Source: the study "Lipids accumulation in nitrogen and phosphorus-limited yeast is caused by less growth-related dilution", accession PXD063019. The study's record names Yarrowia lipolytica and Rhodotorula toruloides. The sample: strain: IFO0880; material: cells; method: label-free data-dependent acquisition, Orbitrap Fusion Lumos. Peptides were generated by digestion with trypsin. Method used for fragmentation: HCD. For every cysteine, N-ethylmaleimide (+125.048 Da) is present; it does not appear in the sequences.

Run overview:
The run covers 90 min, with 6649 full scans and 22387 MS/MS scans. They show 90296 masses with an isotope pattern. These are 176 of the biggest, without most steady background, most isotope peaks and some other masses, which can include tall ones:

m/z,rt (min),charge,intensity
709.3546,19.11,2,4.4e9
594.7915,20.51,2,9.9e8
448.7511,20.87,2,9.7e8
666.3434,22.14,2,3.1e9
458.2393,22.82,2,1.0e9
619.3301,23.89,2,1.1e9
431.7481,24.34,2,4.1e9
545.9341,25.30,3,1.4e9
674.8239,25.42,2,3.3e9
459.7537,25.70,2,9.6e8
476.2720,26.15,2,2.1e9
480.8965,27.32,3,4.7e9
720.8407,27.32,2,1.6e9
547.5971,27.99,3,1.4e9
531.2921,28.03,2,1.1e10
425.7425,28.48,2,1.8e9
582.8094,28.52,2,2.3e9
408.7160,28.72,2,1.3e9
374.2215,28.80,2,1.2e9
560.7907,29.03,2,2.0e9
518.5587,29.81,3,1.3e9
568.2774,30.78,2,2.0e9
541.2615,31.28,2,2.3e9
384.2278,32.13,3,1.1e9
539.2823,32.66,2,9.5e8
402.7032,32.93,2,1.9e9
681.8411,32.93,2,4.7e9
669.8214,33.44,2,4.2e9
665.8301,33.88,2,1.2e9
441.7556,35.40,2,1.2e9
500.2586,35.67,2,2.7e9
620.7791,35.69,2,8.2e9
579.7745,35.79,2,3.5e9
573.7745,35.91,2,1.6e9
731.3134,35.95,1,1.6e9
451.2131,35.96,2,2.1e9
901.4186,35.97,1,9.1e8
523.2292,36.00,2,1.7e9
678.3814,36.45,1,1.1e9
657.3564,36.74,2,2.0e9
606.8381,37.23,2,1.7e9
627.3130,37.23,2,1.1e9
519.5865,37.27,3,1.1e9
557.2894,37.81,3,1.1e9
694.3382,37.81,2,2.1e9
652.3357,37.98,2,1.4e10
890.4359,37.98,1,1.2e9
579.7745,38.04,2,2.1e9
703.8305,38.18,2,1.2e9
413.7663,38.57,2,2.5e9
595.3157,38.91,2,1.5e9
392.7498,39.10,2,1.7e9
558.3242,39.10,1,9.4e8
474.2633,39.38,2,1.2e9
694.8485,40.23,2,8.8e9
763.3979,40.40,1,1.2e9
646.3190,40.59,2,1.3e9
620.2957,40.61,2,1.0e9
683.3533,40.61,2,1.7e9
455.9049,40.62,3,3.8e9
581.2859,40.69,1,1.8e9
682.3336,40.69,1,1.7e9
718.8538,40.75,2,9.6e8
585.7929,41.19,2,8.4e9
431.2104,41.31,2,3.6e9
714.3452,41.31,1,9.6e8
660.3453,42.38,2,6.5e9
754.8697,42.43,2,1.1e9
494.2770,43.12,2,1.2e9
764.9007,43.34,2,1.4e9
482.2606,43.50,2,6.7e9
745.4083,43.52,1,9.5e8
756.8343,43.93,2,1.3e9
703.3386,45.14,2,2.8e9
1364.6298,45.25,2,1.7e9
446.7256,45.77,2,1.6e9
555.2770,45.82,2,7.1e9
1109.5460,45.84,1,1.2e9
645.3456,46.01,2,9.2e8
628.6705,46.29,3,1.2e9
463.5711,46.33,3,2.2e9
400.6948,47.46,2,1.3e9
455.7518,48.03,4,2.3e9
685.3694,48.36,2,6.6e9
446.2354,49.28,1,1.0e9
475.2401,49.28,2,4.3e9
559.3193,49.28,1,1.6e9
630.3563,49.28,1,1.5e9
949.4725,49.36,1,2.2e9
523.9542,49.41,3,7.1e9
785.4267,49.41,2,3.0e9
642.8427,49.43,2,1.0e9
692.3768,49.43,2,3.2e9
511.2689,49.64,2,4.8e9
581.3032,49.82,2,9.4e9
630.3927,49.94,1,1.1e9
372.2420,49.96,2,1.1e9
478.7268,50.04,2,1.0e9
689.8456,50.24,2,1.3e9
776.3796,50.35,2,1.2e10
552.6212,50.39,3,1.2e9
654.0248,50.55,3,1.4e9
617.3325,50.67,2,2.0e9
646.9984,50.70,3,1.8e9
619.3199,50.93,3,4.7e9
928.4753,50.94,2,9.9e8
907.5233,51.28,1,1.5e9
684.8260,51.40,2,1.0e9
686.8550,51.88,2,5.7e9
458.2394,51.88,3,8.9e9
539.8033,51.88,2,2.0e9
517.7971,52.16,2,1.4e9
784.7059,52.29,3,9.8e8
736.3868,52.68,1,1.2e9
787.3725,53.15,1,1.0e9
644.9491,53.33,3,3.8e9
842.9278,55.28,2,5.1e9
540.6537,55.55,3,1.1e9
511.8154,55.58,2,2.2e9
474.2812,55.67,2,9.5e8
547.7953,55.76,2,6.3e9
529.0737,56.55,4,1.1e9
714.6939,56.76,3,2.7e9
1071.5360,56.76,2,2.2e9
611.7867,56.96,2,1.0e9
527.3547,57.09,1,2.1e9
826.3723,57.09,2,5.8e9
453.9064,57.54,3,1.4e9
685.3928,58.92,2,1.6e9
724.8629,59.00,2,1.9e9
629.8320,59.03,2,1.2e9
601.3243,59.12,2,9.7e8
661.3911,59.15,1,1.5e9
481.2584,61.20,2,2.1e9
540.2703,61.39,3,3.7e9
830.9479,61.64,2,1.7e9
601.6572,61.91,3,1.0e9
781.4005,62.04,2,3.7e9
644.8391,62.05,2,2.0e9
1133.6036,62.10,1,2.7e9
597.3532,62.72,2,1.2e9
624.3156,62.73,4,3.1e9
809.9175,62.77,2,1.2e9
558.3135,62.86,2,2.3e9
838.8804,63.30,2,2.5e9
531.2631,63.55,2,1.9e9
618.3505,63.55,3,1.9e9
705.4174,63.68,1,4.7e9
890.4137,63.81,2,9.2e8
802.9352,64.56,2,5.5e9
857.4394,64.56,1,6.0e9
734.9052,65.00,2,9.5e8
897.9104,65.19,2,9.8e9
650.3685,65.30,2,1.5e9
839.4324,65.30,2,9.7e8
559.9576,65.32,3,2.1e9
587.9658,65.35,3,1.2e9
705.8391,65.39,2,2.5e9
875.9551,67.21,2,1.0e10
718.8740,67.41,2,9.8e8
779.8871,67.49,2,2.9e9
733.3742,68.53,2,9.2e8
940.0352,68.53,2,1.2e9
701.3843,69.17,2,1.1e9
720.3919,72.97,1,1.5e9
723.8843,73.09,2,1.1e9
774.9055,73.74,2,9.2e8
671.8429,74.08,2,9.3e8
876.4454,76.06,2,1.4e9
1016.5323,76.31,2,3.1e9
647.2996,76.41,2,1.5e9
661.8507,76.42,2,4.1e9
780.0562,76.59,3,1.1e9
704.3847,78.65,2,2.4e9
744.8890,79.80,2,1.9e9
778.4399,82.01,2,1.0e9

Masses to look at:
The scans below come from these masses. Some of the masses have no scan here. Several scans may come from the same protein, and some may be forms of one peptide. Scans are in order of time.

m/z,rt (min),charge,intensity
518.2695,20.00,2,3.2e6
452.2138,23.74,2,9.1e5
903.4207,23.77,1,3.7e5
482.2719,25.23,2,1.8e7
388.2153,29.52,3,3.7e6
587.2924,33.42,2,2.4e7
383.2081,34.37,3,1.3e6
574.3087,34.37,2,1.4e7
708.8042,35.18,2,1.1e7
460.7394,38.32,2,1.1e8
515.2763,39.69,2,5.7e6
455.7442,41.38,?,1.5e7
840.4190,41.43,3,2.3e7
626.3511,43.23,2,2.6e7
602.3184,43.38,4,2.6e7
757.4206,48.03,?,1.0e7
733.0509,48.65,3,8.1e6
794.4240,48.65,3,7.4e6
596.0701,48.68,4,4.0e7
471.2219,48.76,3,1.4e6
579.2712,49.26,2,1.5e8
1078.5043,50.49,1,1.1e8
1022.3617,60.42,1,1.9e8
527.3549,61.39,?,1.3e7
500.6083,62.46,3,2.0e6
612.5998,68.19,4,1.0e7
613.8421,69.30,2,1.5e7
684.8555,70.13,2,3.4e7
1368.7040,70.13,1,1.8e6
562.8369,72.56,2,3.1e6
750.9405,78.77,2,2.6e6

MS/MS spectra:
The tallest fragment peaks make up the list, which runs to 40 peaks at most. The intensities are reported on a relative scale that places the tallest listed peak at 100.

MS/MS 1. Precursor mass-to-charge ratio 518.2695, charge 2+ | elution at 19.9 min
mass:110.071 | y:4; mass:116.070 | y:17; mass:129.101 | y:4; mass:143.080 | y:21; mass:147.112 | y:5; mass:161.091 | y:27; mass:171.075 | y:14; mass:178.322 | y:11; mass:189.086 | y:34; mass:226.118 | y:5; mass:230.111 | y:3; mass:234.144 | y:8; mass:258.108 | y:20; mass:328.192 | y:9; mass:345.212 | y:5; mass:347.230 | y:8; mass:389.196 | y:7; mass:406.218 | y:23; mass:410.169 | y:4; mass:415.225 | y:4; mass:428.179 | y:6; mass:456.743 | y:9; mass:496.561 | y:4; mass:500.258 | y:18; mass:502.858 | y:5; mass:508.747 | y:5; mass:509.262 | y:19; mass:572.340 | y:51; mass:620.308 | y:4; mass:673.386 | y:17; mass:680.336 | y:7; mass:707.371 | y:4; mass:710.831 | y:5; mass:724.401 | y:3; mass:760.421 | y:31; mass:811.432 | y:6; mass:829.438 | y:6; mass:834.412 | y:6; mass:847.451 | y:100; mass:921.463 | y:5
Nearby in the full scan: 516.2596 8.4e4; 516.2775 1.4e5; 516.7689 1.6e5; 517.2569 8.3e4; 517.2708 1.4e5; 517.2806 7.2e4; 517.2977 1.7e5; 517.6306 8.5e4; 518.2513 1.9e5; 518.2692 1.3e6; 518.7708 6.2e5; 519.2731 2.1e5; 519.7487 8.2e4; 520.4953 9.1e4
Annotation: y1-H2O+ = 129.101; y1+ = 147.112; a2+ = 161.091; b2-H2O+ = 171.075; b2+ = 189.086; int(PQ) = 226.118; y2+ = 234.144; b3-H2O+ = 258.108; y6-H2O++ = 328.192; y3+ = 347.230; y8-H2O++ = 415.225; precursor-H2O++ = 509.262; y5+ = 572.340; y6+ = 673.386; y7+ = 760.421; y8-H2O+ = 829.438; y8+ = 847.451
Putative peptide: STSSTPQLSK [secure, 98%]
Protein: Uncharacterized protein (AAT19DRAFT_16842, A0A2T0A4H2)

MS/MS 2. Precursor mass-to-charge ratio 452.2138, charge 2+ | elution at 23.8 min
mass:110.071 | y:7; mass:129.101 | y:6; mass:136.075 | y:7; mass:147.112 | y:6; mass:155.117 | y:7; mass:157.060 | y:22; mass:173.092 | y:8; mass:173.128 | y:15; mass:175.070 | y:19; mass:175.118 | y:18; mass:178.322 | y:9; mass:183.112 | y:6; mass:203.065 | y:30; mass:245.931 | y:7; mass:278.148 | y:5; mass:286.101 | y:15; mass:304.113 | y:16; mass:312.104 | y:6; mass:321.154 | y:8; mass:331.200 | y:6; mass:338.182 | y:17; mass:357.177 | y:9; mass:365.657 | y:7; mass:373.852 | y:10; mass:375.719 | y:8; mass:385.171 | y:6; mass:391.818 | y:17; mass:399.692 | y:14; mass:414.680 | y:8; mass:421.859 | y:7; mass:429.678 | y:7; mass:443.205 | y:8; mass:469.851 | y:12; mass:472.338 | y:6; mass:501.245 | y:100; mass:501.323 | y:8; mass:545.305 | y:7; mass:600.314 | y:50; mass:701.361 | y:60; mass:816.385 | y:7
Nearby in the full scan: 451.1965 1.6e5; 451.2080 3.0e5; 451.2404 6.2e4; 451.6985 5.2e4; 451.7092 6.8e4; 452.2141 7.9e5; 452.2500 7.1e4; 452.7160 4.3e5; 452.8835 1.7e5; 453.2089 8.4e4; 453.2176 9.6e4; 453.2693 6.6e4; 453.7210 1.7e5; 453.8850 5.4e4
Annotation: imm(Y) = 136.075; a2+ = 175.070; y1+ = 175.118; b2+ = 203.065; b3-H2O+ = 286.101; b3+ = 304.113; y2-NH3+ = 321.154; y2+ = 338.182; b4-H2O+ = 385.171; y6-H2O++ = 399.692; precursor-H2O++ = 443.205; y3+ = 501.245; y4+ = 600.314; y5+ = 701.361; y6+ = 816.385
Putative peptide: SDTVYYR [secure, 99%]
Protein: Polysaccharide lyase family 14 protein (FGENESH: predicted gene_7.12, A0A0K3CKN2)

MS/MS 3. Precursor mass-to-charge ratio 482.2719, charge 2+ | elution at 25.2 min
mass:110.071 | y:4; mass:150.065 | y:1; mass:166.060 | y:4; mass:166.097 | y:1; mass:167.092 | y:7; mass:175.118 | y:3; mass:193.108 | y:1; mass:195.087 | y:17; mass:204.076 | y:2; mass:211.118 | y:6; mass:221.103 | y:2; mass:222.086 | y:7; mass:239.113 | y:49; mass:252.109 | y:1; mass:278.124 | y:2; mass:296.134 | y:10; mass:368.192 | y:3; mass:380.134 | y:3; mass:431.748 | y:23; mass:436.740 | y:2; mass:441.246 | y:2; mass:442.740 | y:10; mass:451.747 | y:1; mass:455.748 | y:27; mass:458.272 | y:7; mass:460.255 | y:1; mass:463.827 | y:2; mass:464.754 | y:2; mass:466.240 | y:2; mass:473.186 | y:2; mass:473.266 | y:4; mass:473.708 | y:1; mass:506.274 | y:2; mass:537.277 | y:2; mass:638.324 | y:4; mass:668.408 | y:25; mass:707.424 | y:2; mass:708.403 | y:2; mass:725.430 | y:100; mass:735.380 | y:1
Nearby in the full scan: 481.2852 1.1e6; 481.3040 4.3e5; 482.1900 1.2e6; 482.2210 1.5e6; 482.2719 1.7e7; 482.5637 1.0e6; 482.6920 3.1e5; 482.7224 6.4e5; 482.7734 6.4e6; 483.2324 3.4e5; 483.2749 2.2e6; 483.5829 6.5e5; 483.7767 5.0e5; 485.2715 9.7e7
Annotation: imm(H) = 110.071; int(HG-CO) = 167.092; y1+ = 175.118; int(HG) = 195.087; a2+ = 211.118; b2-H2O+ = 221.103; b2+ = 239.113; b3-H2O+ = 278.124; b3+ = 296.134; y8++ = 431.748; y4-NH3+ = 441.246; y4+ = 458.272; precursor-H2O++ = 473.266; b5+ = 506.274; y6+ = 668.408; y7-H2O+ = 707.424; y7-NH3+ = 708.403; y7+ = 725.430
Putative peptide: THGPLPVSR [secure, 99%]
Protein: Protein arginine methyltransferase NDUFAF7 (FGENESH: predicted gene_1.70, A0A0K3C3Q9)

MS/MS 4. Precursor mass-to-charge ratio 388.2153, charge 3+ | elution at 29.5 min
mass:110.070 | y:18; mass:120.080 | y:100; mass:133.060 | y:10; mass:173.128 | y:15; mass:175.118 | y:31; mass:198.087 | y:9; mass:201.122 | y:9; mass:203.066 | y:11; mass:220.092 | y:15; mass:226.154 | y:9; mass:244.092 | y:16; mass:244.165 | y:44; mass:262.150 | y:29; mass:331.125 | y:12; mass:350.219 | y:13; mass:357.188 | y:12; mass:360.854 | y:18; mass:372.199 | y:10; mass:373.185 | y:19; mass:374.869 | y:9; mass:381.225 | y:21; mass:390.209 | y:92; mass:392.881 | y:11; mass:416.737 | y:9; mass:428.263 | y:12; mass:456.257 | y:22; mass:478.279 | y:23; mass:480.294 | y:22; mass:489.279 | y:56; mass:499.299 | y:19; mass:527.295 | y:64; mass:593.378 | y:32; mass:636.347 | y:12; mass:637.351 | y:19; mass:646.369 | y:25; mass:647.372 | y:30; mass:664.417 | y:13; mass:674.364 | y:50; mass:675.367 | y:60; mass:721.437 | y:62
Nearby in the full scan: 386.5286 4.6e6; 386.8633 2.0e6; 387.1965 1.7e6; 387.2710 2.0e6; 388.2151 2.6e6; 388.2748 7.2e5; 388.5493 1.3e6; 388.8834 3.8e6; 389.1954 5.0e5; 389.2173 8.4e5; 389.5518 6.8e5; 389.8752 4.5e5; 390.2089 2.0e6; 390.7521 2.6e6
Annotation: imm(F) = 120.080; y1+ = 175.118; y2+ = 262.150; b3+ = 357.188; y3-H2O+ = 372.199; y3-NH3+ = 373.185; y3+ = 390.209; a4+ = 428.263; b4+ = 456.257; y4+ = 489.279; a5+ = 499.299; b5+ = 527.295; y5+ = 636.347; a6+ = 646.369; b6+ = 674.364
Putative peptide: ERAVAFVQSR [secure, 99%]
Protein: U3 snoRNP-associated protein Rrp5 (AAT19DRAFT_14371, A0A2T0ABG3)

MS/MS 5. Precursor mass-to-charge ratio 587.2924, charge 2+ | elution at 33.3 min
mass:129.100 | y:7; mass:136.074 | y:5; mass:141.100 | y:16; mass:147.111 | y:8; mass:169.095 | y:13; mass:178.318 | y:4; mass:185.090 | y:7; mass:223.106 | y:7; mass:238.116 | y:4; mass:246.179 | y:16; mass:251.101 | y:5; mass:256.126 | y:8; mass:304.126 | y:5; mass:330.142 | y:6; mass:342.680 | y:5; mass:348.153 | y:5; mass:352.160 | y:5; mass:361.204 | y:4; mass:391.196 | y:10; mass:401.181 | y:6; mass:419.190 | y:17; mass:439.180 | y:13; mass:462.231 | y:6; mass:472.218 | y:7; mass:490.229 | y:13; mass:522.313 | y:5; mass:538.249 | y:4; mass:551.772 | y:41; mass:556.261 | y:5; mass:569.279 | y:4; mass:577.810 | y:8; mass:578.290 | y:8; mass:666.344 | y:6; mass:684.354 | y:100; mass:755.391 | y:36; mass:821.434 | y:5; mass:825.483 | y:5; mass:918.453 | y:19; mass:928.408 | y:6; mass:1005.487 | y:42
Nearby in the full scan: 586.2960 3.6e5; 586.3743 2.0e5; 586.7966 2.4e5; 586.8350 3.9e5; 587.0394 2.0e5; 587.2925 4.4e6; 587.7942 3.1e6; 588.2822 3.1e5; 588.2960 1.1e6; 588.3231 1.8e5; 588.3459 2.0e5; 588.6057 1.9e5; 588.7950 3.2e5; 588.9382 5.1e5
Annotation: y1-H2O+ = 129.100; imm(Y) = 136.074; a2+ = 141.100; y1+ = 147.111; b2+ = 169.095; int(PS) = 185.090; int(SY-CO) = 223.106; b3-H2O+ = 238.116; y2+ = 246.179; int(SY) = 251.101; b3+ = 256.126; int(PSY-H2O) = 330.142; y6++ = 342.680; int(PSY) = 348.153; y3+ = 361.204; a4+ = 391.196; b4-H2O+ = 401.181; b4+ = 419.190; int(PPED) = 439.180; a5+ = 462.231; b5-H2O+ = 472.218; b5+ = 490.229; int(PPEDV) = 538.249; y10++ = 551.772; b6-H2O+ = 569.279; precursor-H2O++ = 578.290; y6-H2O+ = 666.344; y6+ = 684.354; y7+ = 755.391; y8+ = 918.453; b9+ = 928.408; y9+ = 1005.487
Putative peptide: APSYAPPEDVK [secure, 99%]
Protein: RHTO0S13e01376g1_1 (RHTO0S_13e01376g, A0A061BBP9)

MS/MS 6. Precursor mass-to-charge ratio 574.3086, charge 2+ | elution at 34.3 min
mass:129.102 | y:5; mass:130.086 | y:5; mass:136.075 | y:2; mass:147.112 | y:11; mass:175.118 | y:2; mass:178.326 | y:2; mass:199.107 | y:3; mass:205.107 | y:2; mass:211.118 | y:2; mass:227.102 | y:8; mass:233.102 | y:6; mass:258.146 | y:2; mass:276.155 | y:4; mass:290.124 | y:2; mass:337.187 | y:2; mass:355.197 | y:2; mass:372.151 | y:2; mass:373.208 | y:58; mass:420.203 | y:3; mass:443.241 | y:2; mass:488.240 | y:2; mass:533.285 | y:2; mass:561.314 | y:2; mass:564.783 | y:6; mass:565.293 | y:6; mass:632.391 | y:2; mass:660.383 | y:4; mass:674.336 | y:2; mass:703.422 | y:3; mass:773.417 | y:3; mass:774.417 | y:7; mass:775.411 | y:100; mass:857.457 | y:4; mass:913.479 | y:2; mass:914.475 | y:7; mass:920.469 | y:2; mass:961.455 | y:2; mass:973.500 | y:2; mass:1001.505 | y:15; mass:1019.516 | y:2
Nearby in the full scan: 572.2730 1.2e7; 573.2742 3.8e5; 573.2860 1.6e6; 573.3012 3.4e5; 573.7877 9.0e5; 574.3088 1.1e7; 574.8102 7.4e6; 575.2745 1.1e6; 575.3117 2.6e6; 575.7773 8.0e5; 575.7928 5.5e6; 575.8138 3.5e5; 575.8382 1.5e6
Annotation: y1-H2O+ = 129.102; y1-NH3+ = 130.086; y1+ = 147.112; int(PE-CO) = 199.107; b2-NH3+ = 211.118; int(PE) = 227.102; y2-H2O+ = 258.146; y2+ = 276.155; y3-H2O+ = 355.197; y3+ = 373.208; y4+ = 488.240; b5+ = 561.314; a6+ = 632.391; b6+ = 660.383; y6+ = 674.336; b7+ = 775.411; y8+ = 920.469; b9+ = 1001.505
Putative peptide: ARVFSVDPEK [secure, 99%]
Protein: U3 snoRNP-associated protein Rrp5 (AAT19DRAFT_14371, A0A2T0ABG3)

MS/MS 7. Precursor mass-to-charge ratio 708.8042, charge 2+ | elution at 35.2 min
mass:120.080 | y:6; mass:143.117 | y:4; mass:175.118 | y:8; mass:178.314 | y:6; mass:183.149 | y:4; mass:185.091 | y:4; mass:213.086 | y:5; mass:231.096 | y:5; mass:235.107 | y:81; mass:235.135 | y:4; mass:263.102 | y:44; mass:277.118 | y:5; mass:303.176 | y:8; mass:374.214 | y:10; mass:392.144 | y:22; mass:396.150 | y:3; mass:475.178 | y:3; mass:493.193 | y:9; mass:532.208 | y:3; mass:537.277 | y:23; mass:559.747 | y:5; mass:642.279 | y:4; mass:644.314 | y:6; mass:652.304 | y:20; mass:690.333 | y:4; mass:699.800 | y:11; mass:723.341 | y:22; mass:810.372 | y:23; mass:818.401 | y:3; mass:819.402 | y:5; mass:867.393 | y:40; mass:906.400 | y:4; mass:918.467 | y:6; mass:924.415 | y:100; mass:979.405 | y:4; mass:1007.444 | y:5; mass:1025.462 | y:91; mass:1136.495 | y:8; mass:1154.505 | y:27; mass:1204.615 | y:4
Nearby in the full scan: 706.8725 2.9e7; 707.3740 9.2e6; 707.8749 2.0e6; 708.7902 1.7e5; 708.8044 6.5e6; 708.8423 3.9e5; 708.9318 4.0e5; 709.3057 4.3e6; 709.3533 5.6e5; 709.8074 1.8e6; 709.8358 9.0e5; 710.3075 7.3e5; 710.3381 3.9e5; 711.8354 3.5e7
Annotation: imm(F) = 120.080; y1+ = 175.118; int(ET-H2O) = 213.086; int(ET) = 231.096; a2+ = 235.107; b2+ = 263.102; int(FE) = 277.118; y3+ = 303.176; y4+ = 374.214; b3+ = 392.144; b4-H2O+ = 475.178; b4+ = 493.193; b5-H2O+ = 532.208; y5+ = 537.277; y13-H2O++ = 642.279; y6+ = 652.304; precursor-H2O++ = 699.800; y7+ = 723.341; y8+ = 810.372; y9+ = 867.393; y10-H2O+ = 906.400; y10+ = 924.415; y11-H2O+ = 1007.444; y11+ = 1025.462; y12-H2O+ = 1136.495; y12+ = 1154.505
Putative peptide: DFETGGSADYAGAR [secure, 99%]
Protein: Uncharacterized protein (AAT19DRAFT_16842, A0A2T0A4H2)

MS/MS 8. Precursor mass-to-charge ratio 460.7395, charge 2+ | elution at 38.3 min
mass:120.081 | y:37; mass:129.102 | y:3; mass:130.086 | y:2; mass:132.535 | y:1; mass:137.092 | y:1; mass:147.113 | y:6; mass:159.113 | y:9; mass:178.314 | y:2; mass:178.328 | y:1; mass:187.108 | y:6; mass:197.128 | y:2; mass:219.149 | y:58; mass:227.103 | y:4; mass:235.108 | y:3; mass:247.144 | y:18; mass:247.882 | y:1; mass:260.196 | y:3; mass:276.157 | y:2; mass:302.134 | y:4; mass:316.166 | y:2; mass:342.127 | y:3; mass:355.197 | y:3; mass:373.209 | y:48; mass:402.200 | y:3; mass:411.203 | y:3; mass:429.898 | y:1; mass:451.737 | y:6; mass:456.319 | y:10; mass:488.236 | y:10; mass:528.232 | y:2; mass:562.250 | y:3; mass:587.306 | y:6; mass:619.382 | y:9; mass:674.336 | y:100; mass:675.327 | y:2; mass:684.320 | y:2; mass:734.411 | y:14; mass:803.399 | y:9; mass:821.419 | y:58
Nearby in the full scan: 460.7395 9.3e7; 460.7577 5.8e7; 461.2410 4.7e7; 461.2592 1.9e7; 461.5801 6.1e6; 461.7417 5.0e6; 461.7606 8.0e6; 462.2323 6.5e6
Relative to scan 6, the neutral mass is about 227.14 Da lighter. The peaks in common include scan 6's y1+, y2+, y3+, y4+ and y6+.
Annotation: imm(F) = 120.081; y1-H2O+ = 129.102; y1-NH3+ = 130.086; y1+ = 147.113; a2+ = 219.149; int(PE) = 227.103; int(FS) = 235.108; b2+ = 247.144; y2+ = 276.157; b3-H2O+ = 316.166; int(DPE) = 342.127; y3-H2O+ = 355.197; y3+ = 373.209; y7-H2O++ = 402.200; y7++ = 411.203; precursor-H2O++ = 451.737; y4+ = 488.236; y5+ = 587.306; y6+ = 674.336; y7-H2O+ = 803.399
Putative peptide: VFSVDPEK [secure, 99%]
Protein: U3 snoRNP-associated protein Rrp5 (AAT19DRAFT_14371, A0A2T0ABG3)
Probable co-eluting peptide: VSDYPVIK, 2+, precursor 460.76. Ions: b2+ = 187.108; y2+ = 260.196; b3+ = 302.134; y4+ = 456.319; b5+ = 562.250; y5+ = 619.382; y6+ = 734.411

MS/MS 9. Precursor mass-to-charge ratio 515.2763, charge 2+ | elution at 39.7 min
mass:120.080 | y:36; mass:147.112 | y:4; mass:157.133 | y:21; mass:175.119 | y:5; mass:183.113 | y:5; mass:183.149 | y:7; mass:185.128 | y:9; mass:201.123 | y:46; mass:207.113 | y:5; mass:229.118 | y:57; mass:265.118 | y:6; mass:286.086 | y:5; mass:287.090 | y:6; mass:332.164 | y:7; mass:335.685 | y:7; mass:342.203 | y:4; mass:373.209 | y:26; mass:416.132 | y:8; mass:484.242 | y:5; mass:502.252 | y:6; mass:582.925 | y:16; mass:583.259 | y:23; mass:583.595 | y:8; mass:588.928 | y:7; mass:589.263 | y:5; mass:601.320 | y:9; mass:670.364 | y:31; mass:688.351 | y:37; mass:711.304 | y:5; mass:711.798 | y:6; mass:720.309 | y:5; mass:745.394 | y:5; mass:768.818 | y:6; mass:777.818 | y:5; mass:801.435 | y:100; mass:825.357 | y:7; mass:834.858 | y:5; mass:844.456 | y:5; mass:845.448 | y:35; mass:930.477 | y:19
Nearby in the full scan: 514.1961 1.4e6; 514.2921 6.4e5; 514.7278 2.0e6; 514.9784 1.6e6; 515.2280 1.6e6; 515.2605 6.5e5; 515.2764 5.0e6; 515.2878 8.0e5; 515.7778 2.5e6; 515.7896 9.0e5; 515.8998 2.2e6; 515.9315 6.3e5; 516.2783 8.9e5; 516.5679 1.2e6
Annotation: y1+ = 147.112; a2+ = 201.123; b2+ = 229.118; b3+ = 342.203; y3+ = 373.209; y4-H2O+ = 484.242; y4+ = 502.252; y5+ = 601.320; y6+ = 688.351; y7+ = 801.435; y8+ = 930.477
Putative peptide: VELSVEPEK [secure, 99%]
Protein: U3 snoRNP-associated protein Rrp5 (AAT19DRAFT_14371, A0A2T0ABG3)

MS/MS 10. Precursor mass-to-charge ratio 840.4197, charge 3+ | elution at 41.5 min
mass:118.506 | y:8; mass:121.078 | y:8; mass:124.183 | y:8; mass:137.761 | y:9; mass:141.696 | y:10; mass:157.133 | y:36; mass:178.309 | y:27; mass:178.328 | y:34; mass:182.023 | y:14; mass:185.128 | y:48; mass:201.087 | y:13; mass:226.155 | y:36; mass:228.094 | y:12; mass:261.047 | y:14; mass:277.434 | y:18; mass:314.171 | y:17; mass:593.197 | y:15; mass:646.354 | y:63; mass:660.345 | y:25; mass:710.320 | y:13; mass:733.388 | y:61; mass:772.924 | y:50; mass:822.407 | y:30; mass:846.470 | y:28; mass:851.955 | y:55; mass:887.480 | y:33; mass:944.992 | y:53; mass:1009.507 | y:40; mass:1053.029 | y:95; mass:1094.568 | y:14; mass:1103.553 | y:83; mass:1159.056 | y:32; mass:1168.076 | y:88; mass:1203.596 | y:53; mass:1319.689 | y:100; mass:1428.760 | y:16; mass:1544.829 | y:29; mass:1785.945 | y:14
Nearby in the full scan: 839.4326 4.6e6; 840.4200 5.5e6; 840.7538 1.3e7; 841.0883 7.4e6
Annotation: a2+ = 157.133; b2+ = 185.128; int(AE) = 201.087; int(PK) = 226.155; b3+ = 314.171; y6+ = 646.354; y13++ = 660.345; y7+ = 733.388; y15++ = 772.924; y8+ = 846.470; y17++ = 851.955; y18++ = 887.480; y19++ = 944.992; y20++ = 1009.507; y21++ = 1053.029; y22++ = 1103.553; y23-H2O++ = 1159.056; y23++ = 1168.076; y24++ = 1203.596; y13+ = 1319.689; y15+ = 1544.829
Putative peptide: LAETSEDASAPKPTSSTLSPSSSIR [secure, 99%]
Protein: Uncharacterized protein (AAT19DRAFT_16842, A0A2T0A4H2)

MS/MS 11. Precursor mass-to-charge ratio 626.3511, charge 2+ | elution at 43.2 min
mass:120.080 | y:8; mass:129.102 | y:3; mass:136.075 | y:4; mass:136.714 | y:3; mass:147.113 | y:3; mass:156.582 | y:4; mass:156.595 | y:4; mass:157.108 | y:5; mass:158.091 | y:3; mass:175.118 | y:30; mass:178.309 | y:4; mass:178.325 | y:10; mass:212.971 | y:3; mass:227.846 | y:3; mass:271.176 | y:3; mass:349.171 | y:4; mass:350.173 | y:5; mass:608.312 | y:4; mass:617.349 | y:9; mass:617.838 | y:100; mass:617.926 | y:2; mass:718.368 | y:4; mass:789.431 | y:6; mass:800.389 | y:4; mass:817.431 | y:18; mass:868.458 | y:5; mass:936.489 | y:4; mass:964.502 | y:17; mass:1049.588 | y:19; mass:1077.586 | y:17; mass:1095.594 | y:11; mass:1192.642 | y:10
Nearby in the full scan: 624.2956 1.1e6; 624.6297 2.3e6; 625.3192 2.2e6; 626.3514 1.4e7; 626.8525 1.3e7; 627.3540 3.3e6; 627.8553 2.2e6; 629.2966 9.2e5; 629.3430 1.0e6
Annotation: imm(F) = 120.080; imm(Y) = 136.075; y1-H2O+ = 157.108; y1-NH3+ = 158.091; y1+ = 175.118; y2-NH3+ = 271.176; precursor-H2O++ = 617.349; precursor-NH3++ = 617.838; b6+ = 718.368; a7+ = 789.431; b7+ = 817.431; y7+ = 868.458; b8+ = 964.502; a9+ = 1049.588; b9+ = 1077.586; y9+ = 1095.594
Putative peptide: RVQNYGVFIR [probable, 95%]
Protein: U3 snoRNP-associated protein Rrp5 (AAT19DRAFT_14371, A0A2T0ABG3)

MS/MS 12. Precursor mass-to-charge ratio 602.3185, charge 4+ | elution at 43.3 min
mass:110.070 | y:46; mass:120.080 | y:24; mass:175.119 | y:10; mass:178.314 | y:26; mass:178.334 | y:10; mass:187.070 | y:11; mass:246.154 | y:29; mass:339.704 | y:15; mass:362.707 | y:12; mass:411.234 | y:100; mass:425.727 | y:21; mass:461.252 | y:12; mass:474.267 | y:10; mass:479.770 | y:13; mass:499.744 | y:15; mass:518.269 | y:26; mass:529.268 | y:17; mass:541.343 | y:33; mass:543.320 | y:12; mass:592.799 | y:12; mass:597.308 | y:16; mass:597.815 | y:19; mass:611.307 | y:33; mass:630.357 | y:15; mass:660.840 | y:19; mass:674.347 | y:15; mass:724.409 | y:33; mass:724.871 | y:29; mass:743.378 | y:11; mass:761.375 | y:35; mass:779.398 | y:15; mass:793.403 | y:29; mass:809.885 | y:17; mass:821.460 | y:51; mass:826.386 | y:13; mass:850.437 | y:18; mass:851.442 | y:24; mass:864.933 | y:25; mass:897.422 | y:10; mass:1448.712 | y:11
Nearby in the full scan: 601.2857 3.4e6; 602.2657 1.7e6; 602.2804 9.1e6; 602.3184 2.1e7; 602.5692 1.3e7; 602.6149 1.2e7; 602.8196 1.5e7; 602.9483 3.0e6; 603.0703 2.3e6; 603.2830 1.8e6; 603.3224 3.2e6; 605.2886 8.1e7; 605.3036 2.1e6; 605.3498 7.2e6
Annotation: imm(H) = 110.070; y1+ = 175.119; b6++ = 339.704; y8++ = 362.707; y9++ = 411.234; b8++ = 425.727; b9++ = 461.252; y10++ = 479.770; b10++ = 518.269; b14+++ = 529.268; b5+ = 541.343; precursor-H2O++++ = 597.815; b11++ = 611.307; b12++ = 660.840; y8+ = 724.409; b13++ = 724.871; y14++ = 743.378; b14++ = 793.403; y9+ = 821.460; y17++ = 864.933
Putative peptide: RLSALHGDANWVQHPPAAAAAPR [secure, 99%]
Protein: Uncharacterized protein (AAT19DRAFT_16842, A0A2T0A4H2)
Probable co-eluting peptide: ADFAAHVNAM[Oxidation]SAEIDAR, 3+, precursor 602.28. Ions: b2+ = 187.070; y2+ = 246.154; y4+ = 474.267; y6+ = 674.347; y7+ = 761.375; b8+ = 826.386; b9+ = 897.422

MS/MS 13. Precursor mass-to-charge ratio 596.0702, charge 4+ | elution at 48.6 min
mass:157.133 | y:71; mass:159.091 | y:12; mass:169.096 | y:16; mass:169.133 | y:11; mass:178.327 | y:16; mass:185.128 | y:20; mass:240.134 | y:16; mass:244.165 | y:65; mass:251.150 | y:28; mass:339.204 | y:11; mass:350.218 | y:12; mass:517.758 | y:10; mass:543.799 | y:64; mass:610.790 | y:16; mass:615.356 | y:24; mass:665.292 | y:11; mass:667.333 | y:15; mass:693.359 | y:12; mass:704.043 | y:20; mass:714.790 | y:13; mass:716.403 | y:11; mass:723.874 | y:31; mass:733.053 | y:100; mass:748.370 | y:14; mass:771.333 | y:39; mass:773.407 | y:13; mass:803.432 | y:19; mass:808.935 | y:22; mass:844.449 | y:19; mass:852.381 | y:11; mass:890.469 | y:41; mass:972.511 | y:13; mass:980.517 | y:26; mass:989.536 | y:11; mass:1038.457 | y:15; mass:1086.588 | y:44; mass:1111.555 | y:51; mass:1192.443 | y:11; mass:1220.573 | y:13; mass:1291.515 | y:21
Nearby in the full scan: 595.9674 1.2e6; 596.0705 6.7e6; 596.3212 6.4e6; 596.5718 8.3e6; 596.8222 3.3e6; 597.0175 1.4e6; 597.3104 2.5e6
Annotation: a2+ = 157.133; int(PA) = 169.096; b2+ = 185.128; y2+ = 244.165; y11++ = 543.799; y6+ = 615.356; y14++ = 693.359; y21+++ = 704.043; y7+ = 716.403; y22+++ = 733.053; y8+ = 803.432; y9+ = 890.469; y10-NH3+ = 972.511; y10+ = 989.536; y11+ = 1086.588
Putative peptide: ALSDVGRPLSPAMPVSSTSAGRPK [probable, 90%]
Protein: Uncharacterized protein (AAT19DRAFT_16842, A0A2T0A4H2)

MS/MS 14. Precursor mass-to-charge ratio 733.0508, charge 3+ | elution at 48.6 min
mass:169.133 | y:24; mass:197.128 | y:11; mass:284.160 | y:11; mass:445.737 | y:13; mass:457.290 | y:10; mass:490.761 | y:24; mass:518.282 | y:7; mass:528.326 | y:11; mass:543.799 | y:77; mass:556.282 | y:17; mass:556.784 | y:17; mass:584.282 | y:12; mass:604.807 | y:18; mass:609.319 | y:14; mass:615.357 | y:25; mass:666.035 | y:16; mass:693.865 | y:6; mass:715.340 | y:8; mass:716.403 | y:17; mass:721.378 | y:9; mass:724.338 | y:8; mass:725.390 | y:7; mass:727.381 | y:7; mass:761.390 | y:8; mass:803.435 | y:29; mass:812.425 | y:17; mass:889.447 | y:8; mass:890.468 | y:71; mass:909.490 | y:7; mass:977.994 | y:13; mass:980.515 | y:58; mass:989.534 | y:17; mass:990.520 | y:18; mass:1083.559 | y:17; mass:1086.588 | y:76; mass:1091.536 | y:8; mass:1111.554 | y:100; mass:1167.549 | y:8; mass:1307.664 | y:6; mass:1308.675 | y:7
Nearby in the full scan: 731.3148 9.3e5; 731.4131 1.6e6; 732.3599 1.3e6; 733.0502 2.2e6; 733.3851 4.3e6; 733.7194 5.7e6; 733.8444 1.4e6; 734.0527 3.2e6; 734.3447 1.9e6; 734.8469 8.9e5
Relative to scan 13, the neutral mass is about 184.12 Da lighter. Shared peaks include scan 13's y6+, y7+, y8+, y9+, y10+, y11+ and y11++.
Annotation: int(PV-CO) = 169.133; int(PV) = 197.128; int(PVS) = 284.160; y9++ = 445.737; y4+ = 457.290; b10++ = 490.761; y5+ = 528.326; y11++ = 543.799; b11++ = 556.282; b11++ iso1 = 556.784; b12++ = 604.807; y12++ = 609.319; y6+ = 615.357; y7+ = 716.403; b7+ = 725.390; precursor-NH3+++ = 727.381; y8+ = 803.435; b8+ = 812.425; y9+ = 890.468; b10+ = 980.515; y10+ = 989.534; a11+ = 1083.559; y11+ = 1086.588; b11+ = 1111.554; b13+ = 1307.664; b13+ iso1 = 1308.675
Putative peptide: SDVGRPLSPAMPVSSTSAGRPK [secure, 99%]
Protein: Uncharacterized protein (AAT19DRAFT_16842, A0A2T0A4H2)

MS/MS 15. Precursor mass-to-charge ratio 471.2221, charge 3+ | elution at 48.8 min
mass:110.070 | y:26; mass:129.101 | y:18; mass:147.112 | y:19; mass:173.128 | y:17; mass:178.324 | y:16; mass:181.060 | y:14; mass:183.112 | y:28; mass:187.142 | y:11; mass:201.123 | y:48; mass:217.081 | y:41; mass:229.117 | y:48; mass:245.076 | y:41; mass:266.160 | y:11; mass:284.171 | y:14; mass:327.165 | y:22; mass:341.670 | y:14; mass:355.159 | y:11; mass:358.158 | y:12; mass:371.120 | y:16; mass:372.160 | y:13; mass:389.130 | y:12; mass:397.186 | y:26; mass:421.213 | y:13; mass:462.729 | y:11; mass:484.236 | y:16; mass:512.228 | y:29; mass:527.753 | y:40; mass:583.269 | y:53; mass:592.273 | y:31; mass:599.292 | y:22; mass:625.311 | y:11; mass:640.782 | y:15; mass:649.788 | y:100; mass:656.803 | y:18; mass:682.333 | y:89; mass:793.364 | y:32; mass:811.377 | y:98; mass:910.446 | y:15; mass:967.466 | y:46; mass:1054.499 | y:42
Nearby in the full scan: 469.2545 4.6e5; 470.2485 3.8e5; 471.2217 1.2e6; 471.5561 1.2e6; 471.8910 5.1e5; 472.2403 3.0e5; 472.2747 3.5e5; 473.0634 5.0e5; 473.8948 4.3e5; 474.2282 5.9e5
Annotation: imm(H) = 110.070; y1-H2O+ = 129.101; y1+ = 147.112; a2+ = 201.123; int(ES) = 217.081; b2+ = 229.117; int(DE) = 245.076; y2-H2O+ = 266.160; y2+ = 284.171; y5++ = 341.670; b3+ = 358.158; int(DESG) = 389.130; y6-H2O++ = 397.186; y8++ = 484.236; y3+ = 512.228; y9++ = 527.753; b6-H2O+ = 583.269; y10++ = 592.273; y4+ = 625.311; y11-H2O++ = 640.782; y11++ = 649.788; y5+ = 682.333; y6-H2O+ = 793.364; y6+ = 811.377; y7+ = 910.446; y8+ = 967.466; y9+ = 1054.499
Putative peptide: LDESGVEGLCHK [secure, 99%]
Protein: U3 snoRNP-associated protein Rrp5 (AAT19DRAFT_14371, A0A2T0ABG3)

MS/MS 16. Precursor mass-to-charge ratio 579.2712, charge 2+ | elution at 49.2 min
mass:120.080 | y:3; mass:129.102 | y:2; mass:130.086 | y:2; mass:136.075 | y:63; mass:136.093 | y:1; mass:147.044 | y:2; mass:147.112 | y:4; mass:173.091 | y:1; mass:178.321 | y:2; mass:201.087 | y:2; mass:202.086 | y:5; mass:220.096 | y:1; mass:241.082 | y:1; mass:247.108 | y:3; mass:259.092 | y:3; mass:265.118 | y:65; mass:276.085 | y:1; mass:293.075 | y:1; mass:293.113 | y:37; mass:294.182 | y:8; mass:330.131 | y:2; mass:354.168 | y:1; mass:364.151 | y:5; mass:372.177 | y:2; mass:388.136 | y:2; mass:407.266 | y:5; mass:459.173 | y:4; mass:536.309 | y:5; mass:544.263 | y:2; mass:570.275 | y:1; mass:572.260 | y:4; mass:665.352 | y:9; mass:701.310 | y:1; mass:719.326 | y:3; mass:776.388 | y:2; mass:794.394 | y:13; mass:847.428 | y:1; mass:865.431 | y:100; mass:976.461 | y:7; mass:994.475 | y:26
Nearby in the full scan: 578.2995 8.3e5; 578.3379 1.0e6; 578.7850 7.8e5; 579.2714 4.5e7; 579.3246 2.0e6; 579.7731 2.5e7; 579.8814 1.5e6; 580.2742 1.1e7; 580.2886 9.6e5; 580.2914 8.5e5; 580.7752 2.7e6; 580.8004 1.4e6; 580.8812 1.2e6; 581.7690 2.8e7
Annotation: imm(F) = 120.080; y1-H2O+ = 129.102; y1-NH3+ = 130.086; imm(Y) = 136.075; y1+ = 147.112; int(EA-CO) = 173.091; int(EA) = 201.087; int(EE-H2O) = 241.082; int(EE) = 259.092; a2+ = 265.118; b2+ = 293.113; y2+ = 294.182; int(EAE) = 330.131; int(EEL-H2O) = 354.168; b3+ = 364.151; int(EEL) = 372.177; int(EEE) = 388.136; y3+ = 407.266; int(EAEE) = 459.173; y4+ = 536.309; y5+ = 665.352; y6-H2O+ = 776.388; y6+ = 794.394; y7-H2O+ = 847.428; y7+ = 865.431; y8-H2O+ = 976.461; y8+ = 994.475
Putative peptide: YEAEEELFK [secure, 99%]
Protein: U3 snoRNP-associated protein Rrp5 (AAT19DRAFT_14371, A0A2T0ABG3)

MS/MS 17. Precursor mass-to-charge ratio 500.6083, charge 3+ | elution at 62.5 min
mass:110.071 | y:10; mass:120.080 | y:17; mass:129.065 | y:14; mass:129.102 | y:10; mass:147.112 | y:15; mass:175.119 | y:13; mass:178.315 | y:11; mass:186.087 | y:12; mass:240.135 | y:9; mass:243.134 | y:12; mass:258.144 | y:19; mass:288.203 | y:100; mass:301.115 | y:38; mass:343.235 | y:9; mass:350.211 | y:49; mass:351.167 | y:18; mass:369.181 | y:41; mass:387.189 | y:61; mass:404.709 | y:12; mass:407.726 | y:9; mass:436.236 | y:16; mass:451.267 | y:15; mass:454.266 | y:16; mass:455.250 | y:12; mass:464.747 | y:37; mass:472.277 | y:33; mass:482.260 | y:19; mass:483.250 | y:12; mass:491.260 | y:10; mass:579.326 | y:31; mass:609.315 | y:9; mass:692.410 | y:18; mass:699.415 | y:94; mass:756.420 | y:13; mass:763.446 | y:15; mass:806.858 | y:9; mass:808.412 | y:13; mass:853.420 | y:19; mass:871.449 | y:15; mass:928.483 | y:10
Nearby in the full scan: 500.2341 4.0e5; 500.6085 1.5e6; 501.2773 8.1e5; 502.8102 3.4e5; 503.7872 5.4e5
Annotation: imm(H) = 110.071; imm(F) = 120.080; y1+ = 175.119; y2+ = 288.203; b7++ = 404.709; y3+ = 451.267; y4+ = 579.326; b5+ = 609.315; y5+ = 692.410; y6+ = 763.446; b7+ = 808.412
Putative peptide: PQHVFQALQYLR [secure, 99%]
Protein: TATA-binding protein-associated factor mot1 (AAT19DRAFT_9017, A0A2T0AIX6)

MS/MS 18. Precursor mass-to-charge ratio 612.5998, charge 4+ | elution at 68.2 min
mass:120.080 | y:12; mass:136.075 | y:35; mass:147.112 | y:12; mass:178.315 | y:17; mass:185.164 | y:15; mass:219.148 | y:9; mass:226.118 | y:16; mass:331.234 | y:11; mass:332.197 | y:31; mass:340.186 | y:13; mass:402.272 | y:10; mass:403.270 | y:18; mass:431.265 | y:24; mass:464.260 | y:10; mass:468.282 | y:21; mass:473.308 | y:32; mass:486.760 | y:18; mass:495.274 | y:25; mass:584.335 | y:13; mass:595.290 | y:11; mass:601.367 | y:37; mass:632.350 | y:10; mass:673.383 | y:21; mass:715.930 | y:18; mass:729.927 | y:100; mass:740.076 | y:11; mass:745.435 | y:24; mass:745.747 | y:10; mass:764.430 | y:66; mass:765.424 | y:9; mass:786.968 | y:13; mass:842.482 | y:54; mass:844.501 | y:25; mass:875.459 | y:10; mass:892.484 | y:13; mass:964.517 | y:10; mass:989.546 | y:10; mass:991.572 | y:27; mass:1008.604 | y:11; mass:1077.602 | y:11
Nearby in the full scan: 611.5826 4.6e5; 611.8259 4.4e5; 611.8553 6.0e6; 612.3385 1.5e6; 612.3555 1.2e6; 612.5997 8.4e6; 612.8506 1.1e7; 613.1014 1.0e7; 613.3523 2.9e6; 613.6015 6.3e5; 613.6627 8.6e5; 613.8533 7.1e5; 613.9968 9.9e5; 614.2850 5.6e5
Annotation: imm(F) = 120.080; imm(Y) = 136.075; y1+ = 147.112; a2+ = 185.164; int(PQ) = 226.118; y3+ = 331.234; int(PEL) = 340.186; y4+ = 402.272; int(ALVF) = 431.265; b4+ = 464.260; int(KPEL) = 468.282; y5+ = 473.308; y9-NH3++ = 486.760; y9++ = 495.274; y6-NH3+ = 584.335; y6+ = 601.367; b6+ = 632.350; b12++ = 673.383; b13++ = 729.927; b7+ = 745.435; y20+++ = 745.747; y7+ = 764.430; b15++ = 842.482; b8+ = 844.501; y8-NH3+ = 875.459; y8+ = 892.484; y9+ = 989.546; b9+ = 991.572
Putative peptide: LVNHPALVFKPELPQYQAALAK [secure, 99%]
Protein: TATA-binding protein-associated factor mot1 (AAT19DRAFT_9017, A0A2T0AIX6)

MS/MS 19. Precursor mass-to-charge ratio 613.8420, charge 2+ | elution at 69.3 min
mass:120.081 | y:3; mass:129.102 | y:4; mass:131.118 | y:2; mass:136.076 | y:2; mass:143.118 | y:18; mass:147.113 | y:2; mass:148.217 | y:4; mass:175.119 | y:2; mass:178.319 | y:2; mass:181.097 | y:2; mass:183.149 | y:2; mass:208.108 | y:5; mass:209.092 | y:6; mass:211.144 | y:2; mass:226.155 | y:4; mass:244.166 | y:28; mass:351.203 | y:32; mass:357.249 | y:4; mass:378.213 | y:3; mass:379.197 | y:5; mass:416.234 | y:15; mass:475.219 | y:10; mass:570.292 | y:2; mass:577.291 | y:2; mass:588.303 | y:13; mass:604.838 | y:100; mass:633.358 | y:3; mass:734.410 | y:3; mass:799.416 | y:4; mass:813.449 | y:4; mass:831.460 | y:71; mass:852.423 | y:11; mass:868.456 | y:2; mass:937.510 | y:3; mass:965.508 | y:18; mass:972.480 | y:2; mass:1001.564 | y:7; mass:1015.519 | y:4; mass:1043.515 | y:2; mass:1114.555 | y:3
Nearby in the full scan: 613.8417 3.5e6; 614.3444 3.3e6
Annotation: imm(F) = 120.081; y1-H2O+ = 129.102; y1+ = 147.113; int(LP-CO) = 183.149; b2-H2O+ = 208.108; b2-NH3+ = 209.092; int(LP) = 211.144; y2-H2O+ = 226.155; y2+ = 244.166; y3+ = 357.249; b4-H2O+ = 378.213; b4-NH3+ = 379.197; y7++ = 416.234; int(PTFE) = 475.219; int(PTFEI) = 588.303; precursor-H2O++ = 604.838; y5+ = 633.358; y6+ = 734.410; y7-H2O+ = 813.449; y7+ = 831.460; b8-H2O+ = 852.423; b9-H2O+ = 965.508; y9+ = 1001.564
Putative peptide: QPGLPTFEIPK [secure, 99%]
Protein: Uncharacterized protein (AAT19DRAFT_16842, A0A2T0A4H2)

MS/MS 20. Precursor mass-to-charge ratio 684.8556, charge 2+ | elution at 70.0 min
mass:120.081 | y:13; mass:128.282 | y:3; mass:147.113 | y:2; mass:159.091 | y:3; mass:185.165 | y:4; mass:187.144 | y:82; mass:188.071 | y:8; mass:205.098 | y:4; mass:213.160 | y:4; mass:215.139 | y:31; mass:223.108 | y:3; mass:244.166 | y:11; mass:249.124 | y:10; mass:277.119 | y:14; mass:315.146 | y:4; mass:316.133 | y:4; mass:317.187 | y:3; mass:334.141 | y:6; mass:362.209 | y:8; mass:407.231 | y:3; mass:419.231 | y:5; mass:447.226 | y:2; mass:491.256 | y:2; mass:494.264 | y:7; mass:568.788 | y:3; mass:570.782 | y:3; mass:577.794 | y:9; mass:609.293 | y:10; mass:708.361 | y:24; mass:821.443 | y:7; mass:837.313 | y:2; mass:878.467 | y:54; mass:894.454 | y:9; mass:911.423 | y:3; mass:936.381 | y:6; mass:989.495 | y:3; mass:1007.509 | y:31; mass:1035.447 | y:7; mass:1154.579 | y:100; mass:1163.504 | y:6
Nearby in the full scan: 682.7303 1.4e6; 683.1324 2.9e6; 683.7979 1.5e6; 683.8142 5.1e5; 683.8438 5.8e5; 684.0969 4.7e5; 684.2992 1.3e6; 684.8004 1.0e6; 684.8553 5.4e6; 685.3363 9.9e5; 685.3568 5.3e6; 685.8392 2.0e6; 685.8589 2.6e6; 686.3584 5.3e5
Annotation: imm(F) = 120.081; y1+ = 147.113; int(IV-CO) = 185.165; a2+ = 187.144; int(IV) = 213.160; b2+ = 215.139; y2+ = 244.166; int(FE-CO) = 249.124; int(FE) = 277.119; int(FEG-H2O) = 316.133; int(FEG) = 334.141; b3+ = 362.209; y3+ = 407.231; int(IFEG) = 447.226; b4+ = 491.256; y4+ = 494.264; y10-H2O++ = 568.788; y10++ = 577.794; y5+ = 609.293; y6+ = 708.361; y7+ = 821.443; y8+ = 878.467; y9-H2O+ = 989.495; y9+ = 1007.509; y10+ = 1154.579
Putative peptide: TIFEGIVDSYPK [secure, 99%]
Protein: U3 snoRNP-associated protein Rrp5 (AAT19DRAFT_14371, A0A2T0ABG3)

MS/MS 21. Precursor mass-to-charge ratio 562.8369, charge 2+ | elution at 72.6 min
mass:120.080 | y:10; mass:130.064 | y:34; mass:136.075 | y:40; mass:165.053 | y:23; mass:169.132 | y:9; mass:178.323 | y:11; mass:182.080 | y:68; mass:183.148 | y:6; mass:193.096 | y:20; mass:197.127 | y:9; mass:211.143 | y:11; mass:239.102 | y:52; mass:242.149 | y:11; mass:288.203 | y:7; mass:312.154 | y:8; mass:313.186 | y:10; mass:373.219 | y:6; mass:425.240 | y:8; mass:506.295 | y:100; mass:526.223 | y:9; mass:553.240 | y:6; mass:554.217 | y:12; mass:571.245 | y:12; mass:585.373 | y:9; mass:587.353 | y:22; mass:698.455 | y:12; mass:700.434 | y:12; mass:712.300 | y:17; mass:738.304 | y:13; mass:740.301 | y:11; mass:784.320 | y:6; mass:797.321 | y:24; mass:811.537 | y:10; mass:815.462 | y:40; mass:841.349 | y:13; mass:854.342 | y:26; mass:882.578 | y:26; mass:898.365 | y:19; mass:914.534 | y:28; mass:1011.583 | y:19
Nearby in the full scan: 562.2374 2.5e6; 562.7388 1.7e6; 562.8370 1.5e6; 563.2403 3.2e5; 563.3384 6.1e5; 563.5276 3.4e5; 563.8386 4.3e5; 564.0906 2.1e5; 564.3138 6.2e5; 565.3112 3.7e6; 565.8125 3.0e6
Annotation: a2+ = 183.148; b2+ = 211.143; y2+ = 288.203; int(PVD) = 312.154; b4+ = 425.240; y9++ = 506.295; y5+ = 587.353; y6+ = 700.434; y7+ = 815.462; y8+ = 914.534; y9+ = 1011.583
Putative peptide: IPVDIGIELR [secure, 99%]
Protein: TATA-binding protein-associated factor mot1 (AAT19DRAFT_9017, A0A2T0AIX6)

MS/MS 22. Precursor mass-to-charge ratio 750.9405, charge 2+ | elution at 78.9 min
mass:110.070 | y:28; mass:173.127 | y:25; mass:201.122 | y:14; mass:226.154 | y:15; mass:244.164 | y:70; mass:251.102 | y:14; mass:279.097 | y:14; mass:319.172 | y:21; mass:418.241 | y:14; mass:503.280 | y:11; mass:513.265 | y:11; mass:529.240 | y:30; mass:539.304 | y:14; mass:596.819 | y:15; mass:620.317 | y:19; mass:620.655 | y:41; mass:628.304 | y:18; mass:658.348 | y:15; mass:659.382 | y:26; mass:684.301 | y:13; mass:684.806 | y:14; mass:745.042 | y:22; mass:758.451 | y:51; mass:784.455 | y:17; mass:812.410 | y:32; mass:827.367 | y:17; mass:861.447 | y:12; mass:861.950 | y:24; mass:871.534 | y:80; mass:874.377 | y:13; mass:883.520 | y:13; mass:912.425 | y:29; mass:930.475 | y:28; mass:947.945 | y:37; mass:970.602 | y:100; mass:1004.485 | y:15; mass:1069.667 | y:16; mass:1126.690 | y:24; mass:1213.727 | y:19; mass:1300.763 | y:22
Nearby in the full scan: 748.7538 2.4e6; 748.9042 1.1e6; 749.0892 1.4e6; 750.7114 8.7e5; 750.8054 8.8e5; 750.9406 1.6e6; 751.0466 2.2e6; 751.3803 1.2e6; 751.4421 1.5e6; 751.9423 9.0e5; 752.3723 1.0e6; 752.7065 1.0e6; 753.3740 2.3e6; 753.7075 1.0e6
Annotation: a2+ = 173.127; b2+ = 201.122; y3+ = 319.172; y4+ = 418.241; b6-H2O+ = 513.265; y6+ = 659.382; y7+ = 758.451; y8+ = 871.534; y9+ = 970.602; y10+ = 1069.667; y11+ = 1126.690; y12+ = 1213.727; y13+ = 1300.763
Putative peptide: SLSSGVVLVQLVGSR [secure, 99%]
Protein: U3 snoRNP-associated protein Rrp5 (AAT19DRAFT_14371, A0A2T0ABG3)

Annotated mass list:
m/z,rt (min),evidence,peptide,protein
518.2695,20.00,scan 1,STSSTPQLSK,Uncharacterized protein (A0A2T0A4H2)
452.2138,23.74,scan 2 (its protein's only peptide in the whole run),SDTVYYR,Polysaccharide lyase family 14 protein (A0A0K3CKN2) (rests on one peptide)
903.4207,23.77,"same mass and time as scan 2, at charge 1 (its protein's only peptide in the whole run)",SDTVYYR,Polysaccharide lyase family 14 protein (A0A0K3CKN2) (rests on one peptide)
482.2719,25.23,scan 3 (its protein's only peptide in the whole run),THGPLPVSR,Protein arginine methyltransferase NDUFAF7 (A0A0K3C3Q9) (rests on one peptide)
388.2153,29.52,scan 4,ERAVAFVQSR,U3 snoRNP-associated protein Rrp5 (A0A2T0ABG3)
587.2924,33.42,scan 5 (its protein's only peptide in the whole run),APSYAPPEDVK,RHTO0S13e01376g1_1 (A0A061BBP9) (rests on one peptide)
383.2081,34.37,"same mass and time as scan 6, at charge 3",ARVFSVDPEK,U3 snoRNP-associated protein Rrp5 (A0A2T0ABG3)
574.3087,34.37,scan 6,ARVFSVDPEK,U3 snoRNP-associated protein Rrp5 (A0A2T0ABG3)
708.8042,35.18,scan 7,DFETGGSADYAGAR,Uncharacterized protein (A0A2T0A4H2)
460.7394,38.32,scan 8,VFSVDPEK,U3 snoRNP-associated protein Rrp5 (A0A2T0ABG3)
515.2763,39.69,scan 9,VELSVEPEK,U3 snoRNP-associated protein Rrp5 (A0A2T0ABG3)
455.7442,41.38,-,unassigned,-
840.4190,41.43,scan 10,LAETSEDASAPKPTSSTLSPSSSIR,Uncharacterized protein (A0A2T0A4H2)
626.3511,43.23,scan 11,RVQNYGVFIR,U3 snoRNP-associated protein Rrp5 (A0A2T0ABG3)
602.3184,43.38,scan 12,RLSALHGDANWVQHPPAAAAAPR,Uncharacterized protein (A0A2T0A4H2)
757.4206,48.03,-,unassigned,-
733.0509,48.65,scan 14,SDVGRPLSPAMPVSSTSAGRPK,Uncharacterized protein (A0A2T0A4H2)
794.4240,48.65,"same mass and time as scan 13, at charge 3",ALSDVGRPLSPAMPVSSTSAGRPK,Uncharacterized protein (A0A2T0A4H2)
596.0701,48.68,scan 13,ALSDVGRPLSPAMPVSSTSAGRPK,Uncharacterized protein (A0A2T0A4H2)
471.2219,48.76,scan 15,LDESGVEGLCHK,U3 snoRNP-associated protein Rrp5 (A0A2T0ABG3)
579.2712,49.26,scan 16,YEAEEELFK,U3 snoRNP-associated protein Rrp5 (A0A2T0ABG3)
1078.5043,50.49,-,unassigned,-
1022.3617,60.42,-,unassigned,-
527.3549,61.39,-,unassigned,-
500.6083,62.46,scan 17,PQHVFQALQYLR,TATA-binding protein-associated factor mot1 (A0A2T0AIX6)
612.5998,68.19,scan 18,LVNHPALVFKPELPQYQAALAK,TATA-binding protein-associated factor mot1 (A0A2T0AIX6)
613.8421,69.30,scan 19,QPGLPTFEIPK,Uncharacterized protein (A0A2T0A4H2)
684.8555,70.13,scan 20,TIFEGIVDSYPK,U3 snoRNP-associated protein Rrp5 (A0A2T0ABG3)
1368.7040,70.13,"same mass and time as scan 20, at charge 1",TIFEGIVDSYPK,U3 snoRNP-associated protein Rrp5 (A0A2T0ABG3)
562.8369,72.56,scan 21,IPVDIGIELR,TATA-binding protein-associated factor mot1 (A0A2T0AIX6)
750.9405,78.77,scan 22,SLSSGVVLVQLVGSR,U3 snoRNP-associated protein Rrp5 (A0A2T0ABG3)

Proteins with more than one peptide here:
- Scans 1, 7, 10, 12, 13, 14 and 19: 7 peptides of Uncharacterized protein (AAT19DRAFT_16842, A0A2T0A4H2). These scans cover residues 198-208, 300-313, 375-398, 699-721, 781-790 and 796-820 of its 919 residues.
- Scans 4, 6, 8, 9, 11, 15, 16, 20 and 22: 9 peptides of U3 snoRNP-associated protein Rrp5 (AAT19DRAFT_14371, A0A2T0ABG3). These scans cover residues 277-285, 620-629, 864-878, 1064-1085, 1391-1399, 1466-1477 and 1540-1549 of its 1560 residues.
- Scans 17, 18 and 21: 3 peptides of TATA-binding protein-associated factor mot1 (AAT19DRAFT_9017, A0A2T0AIX6). These scans cover residues 1393-1402, 1689-1700 and 1702-1723 of its 1973 residues.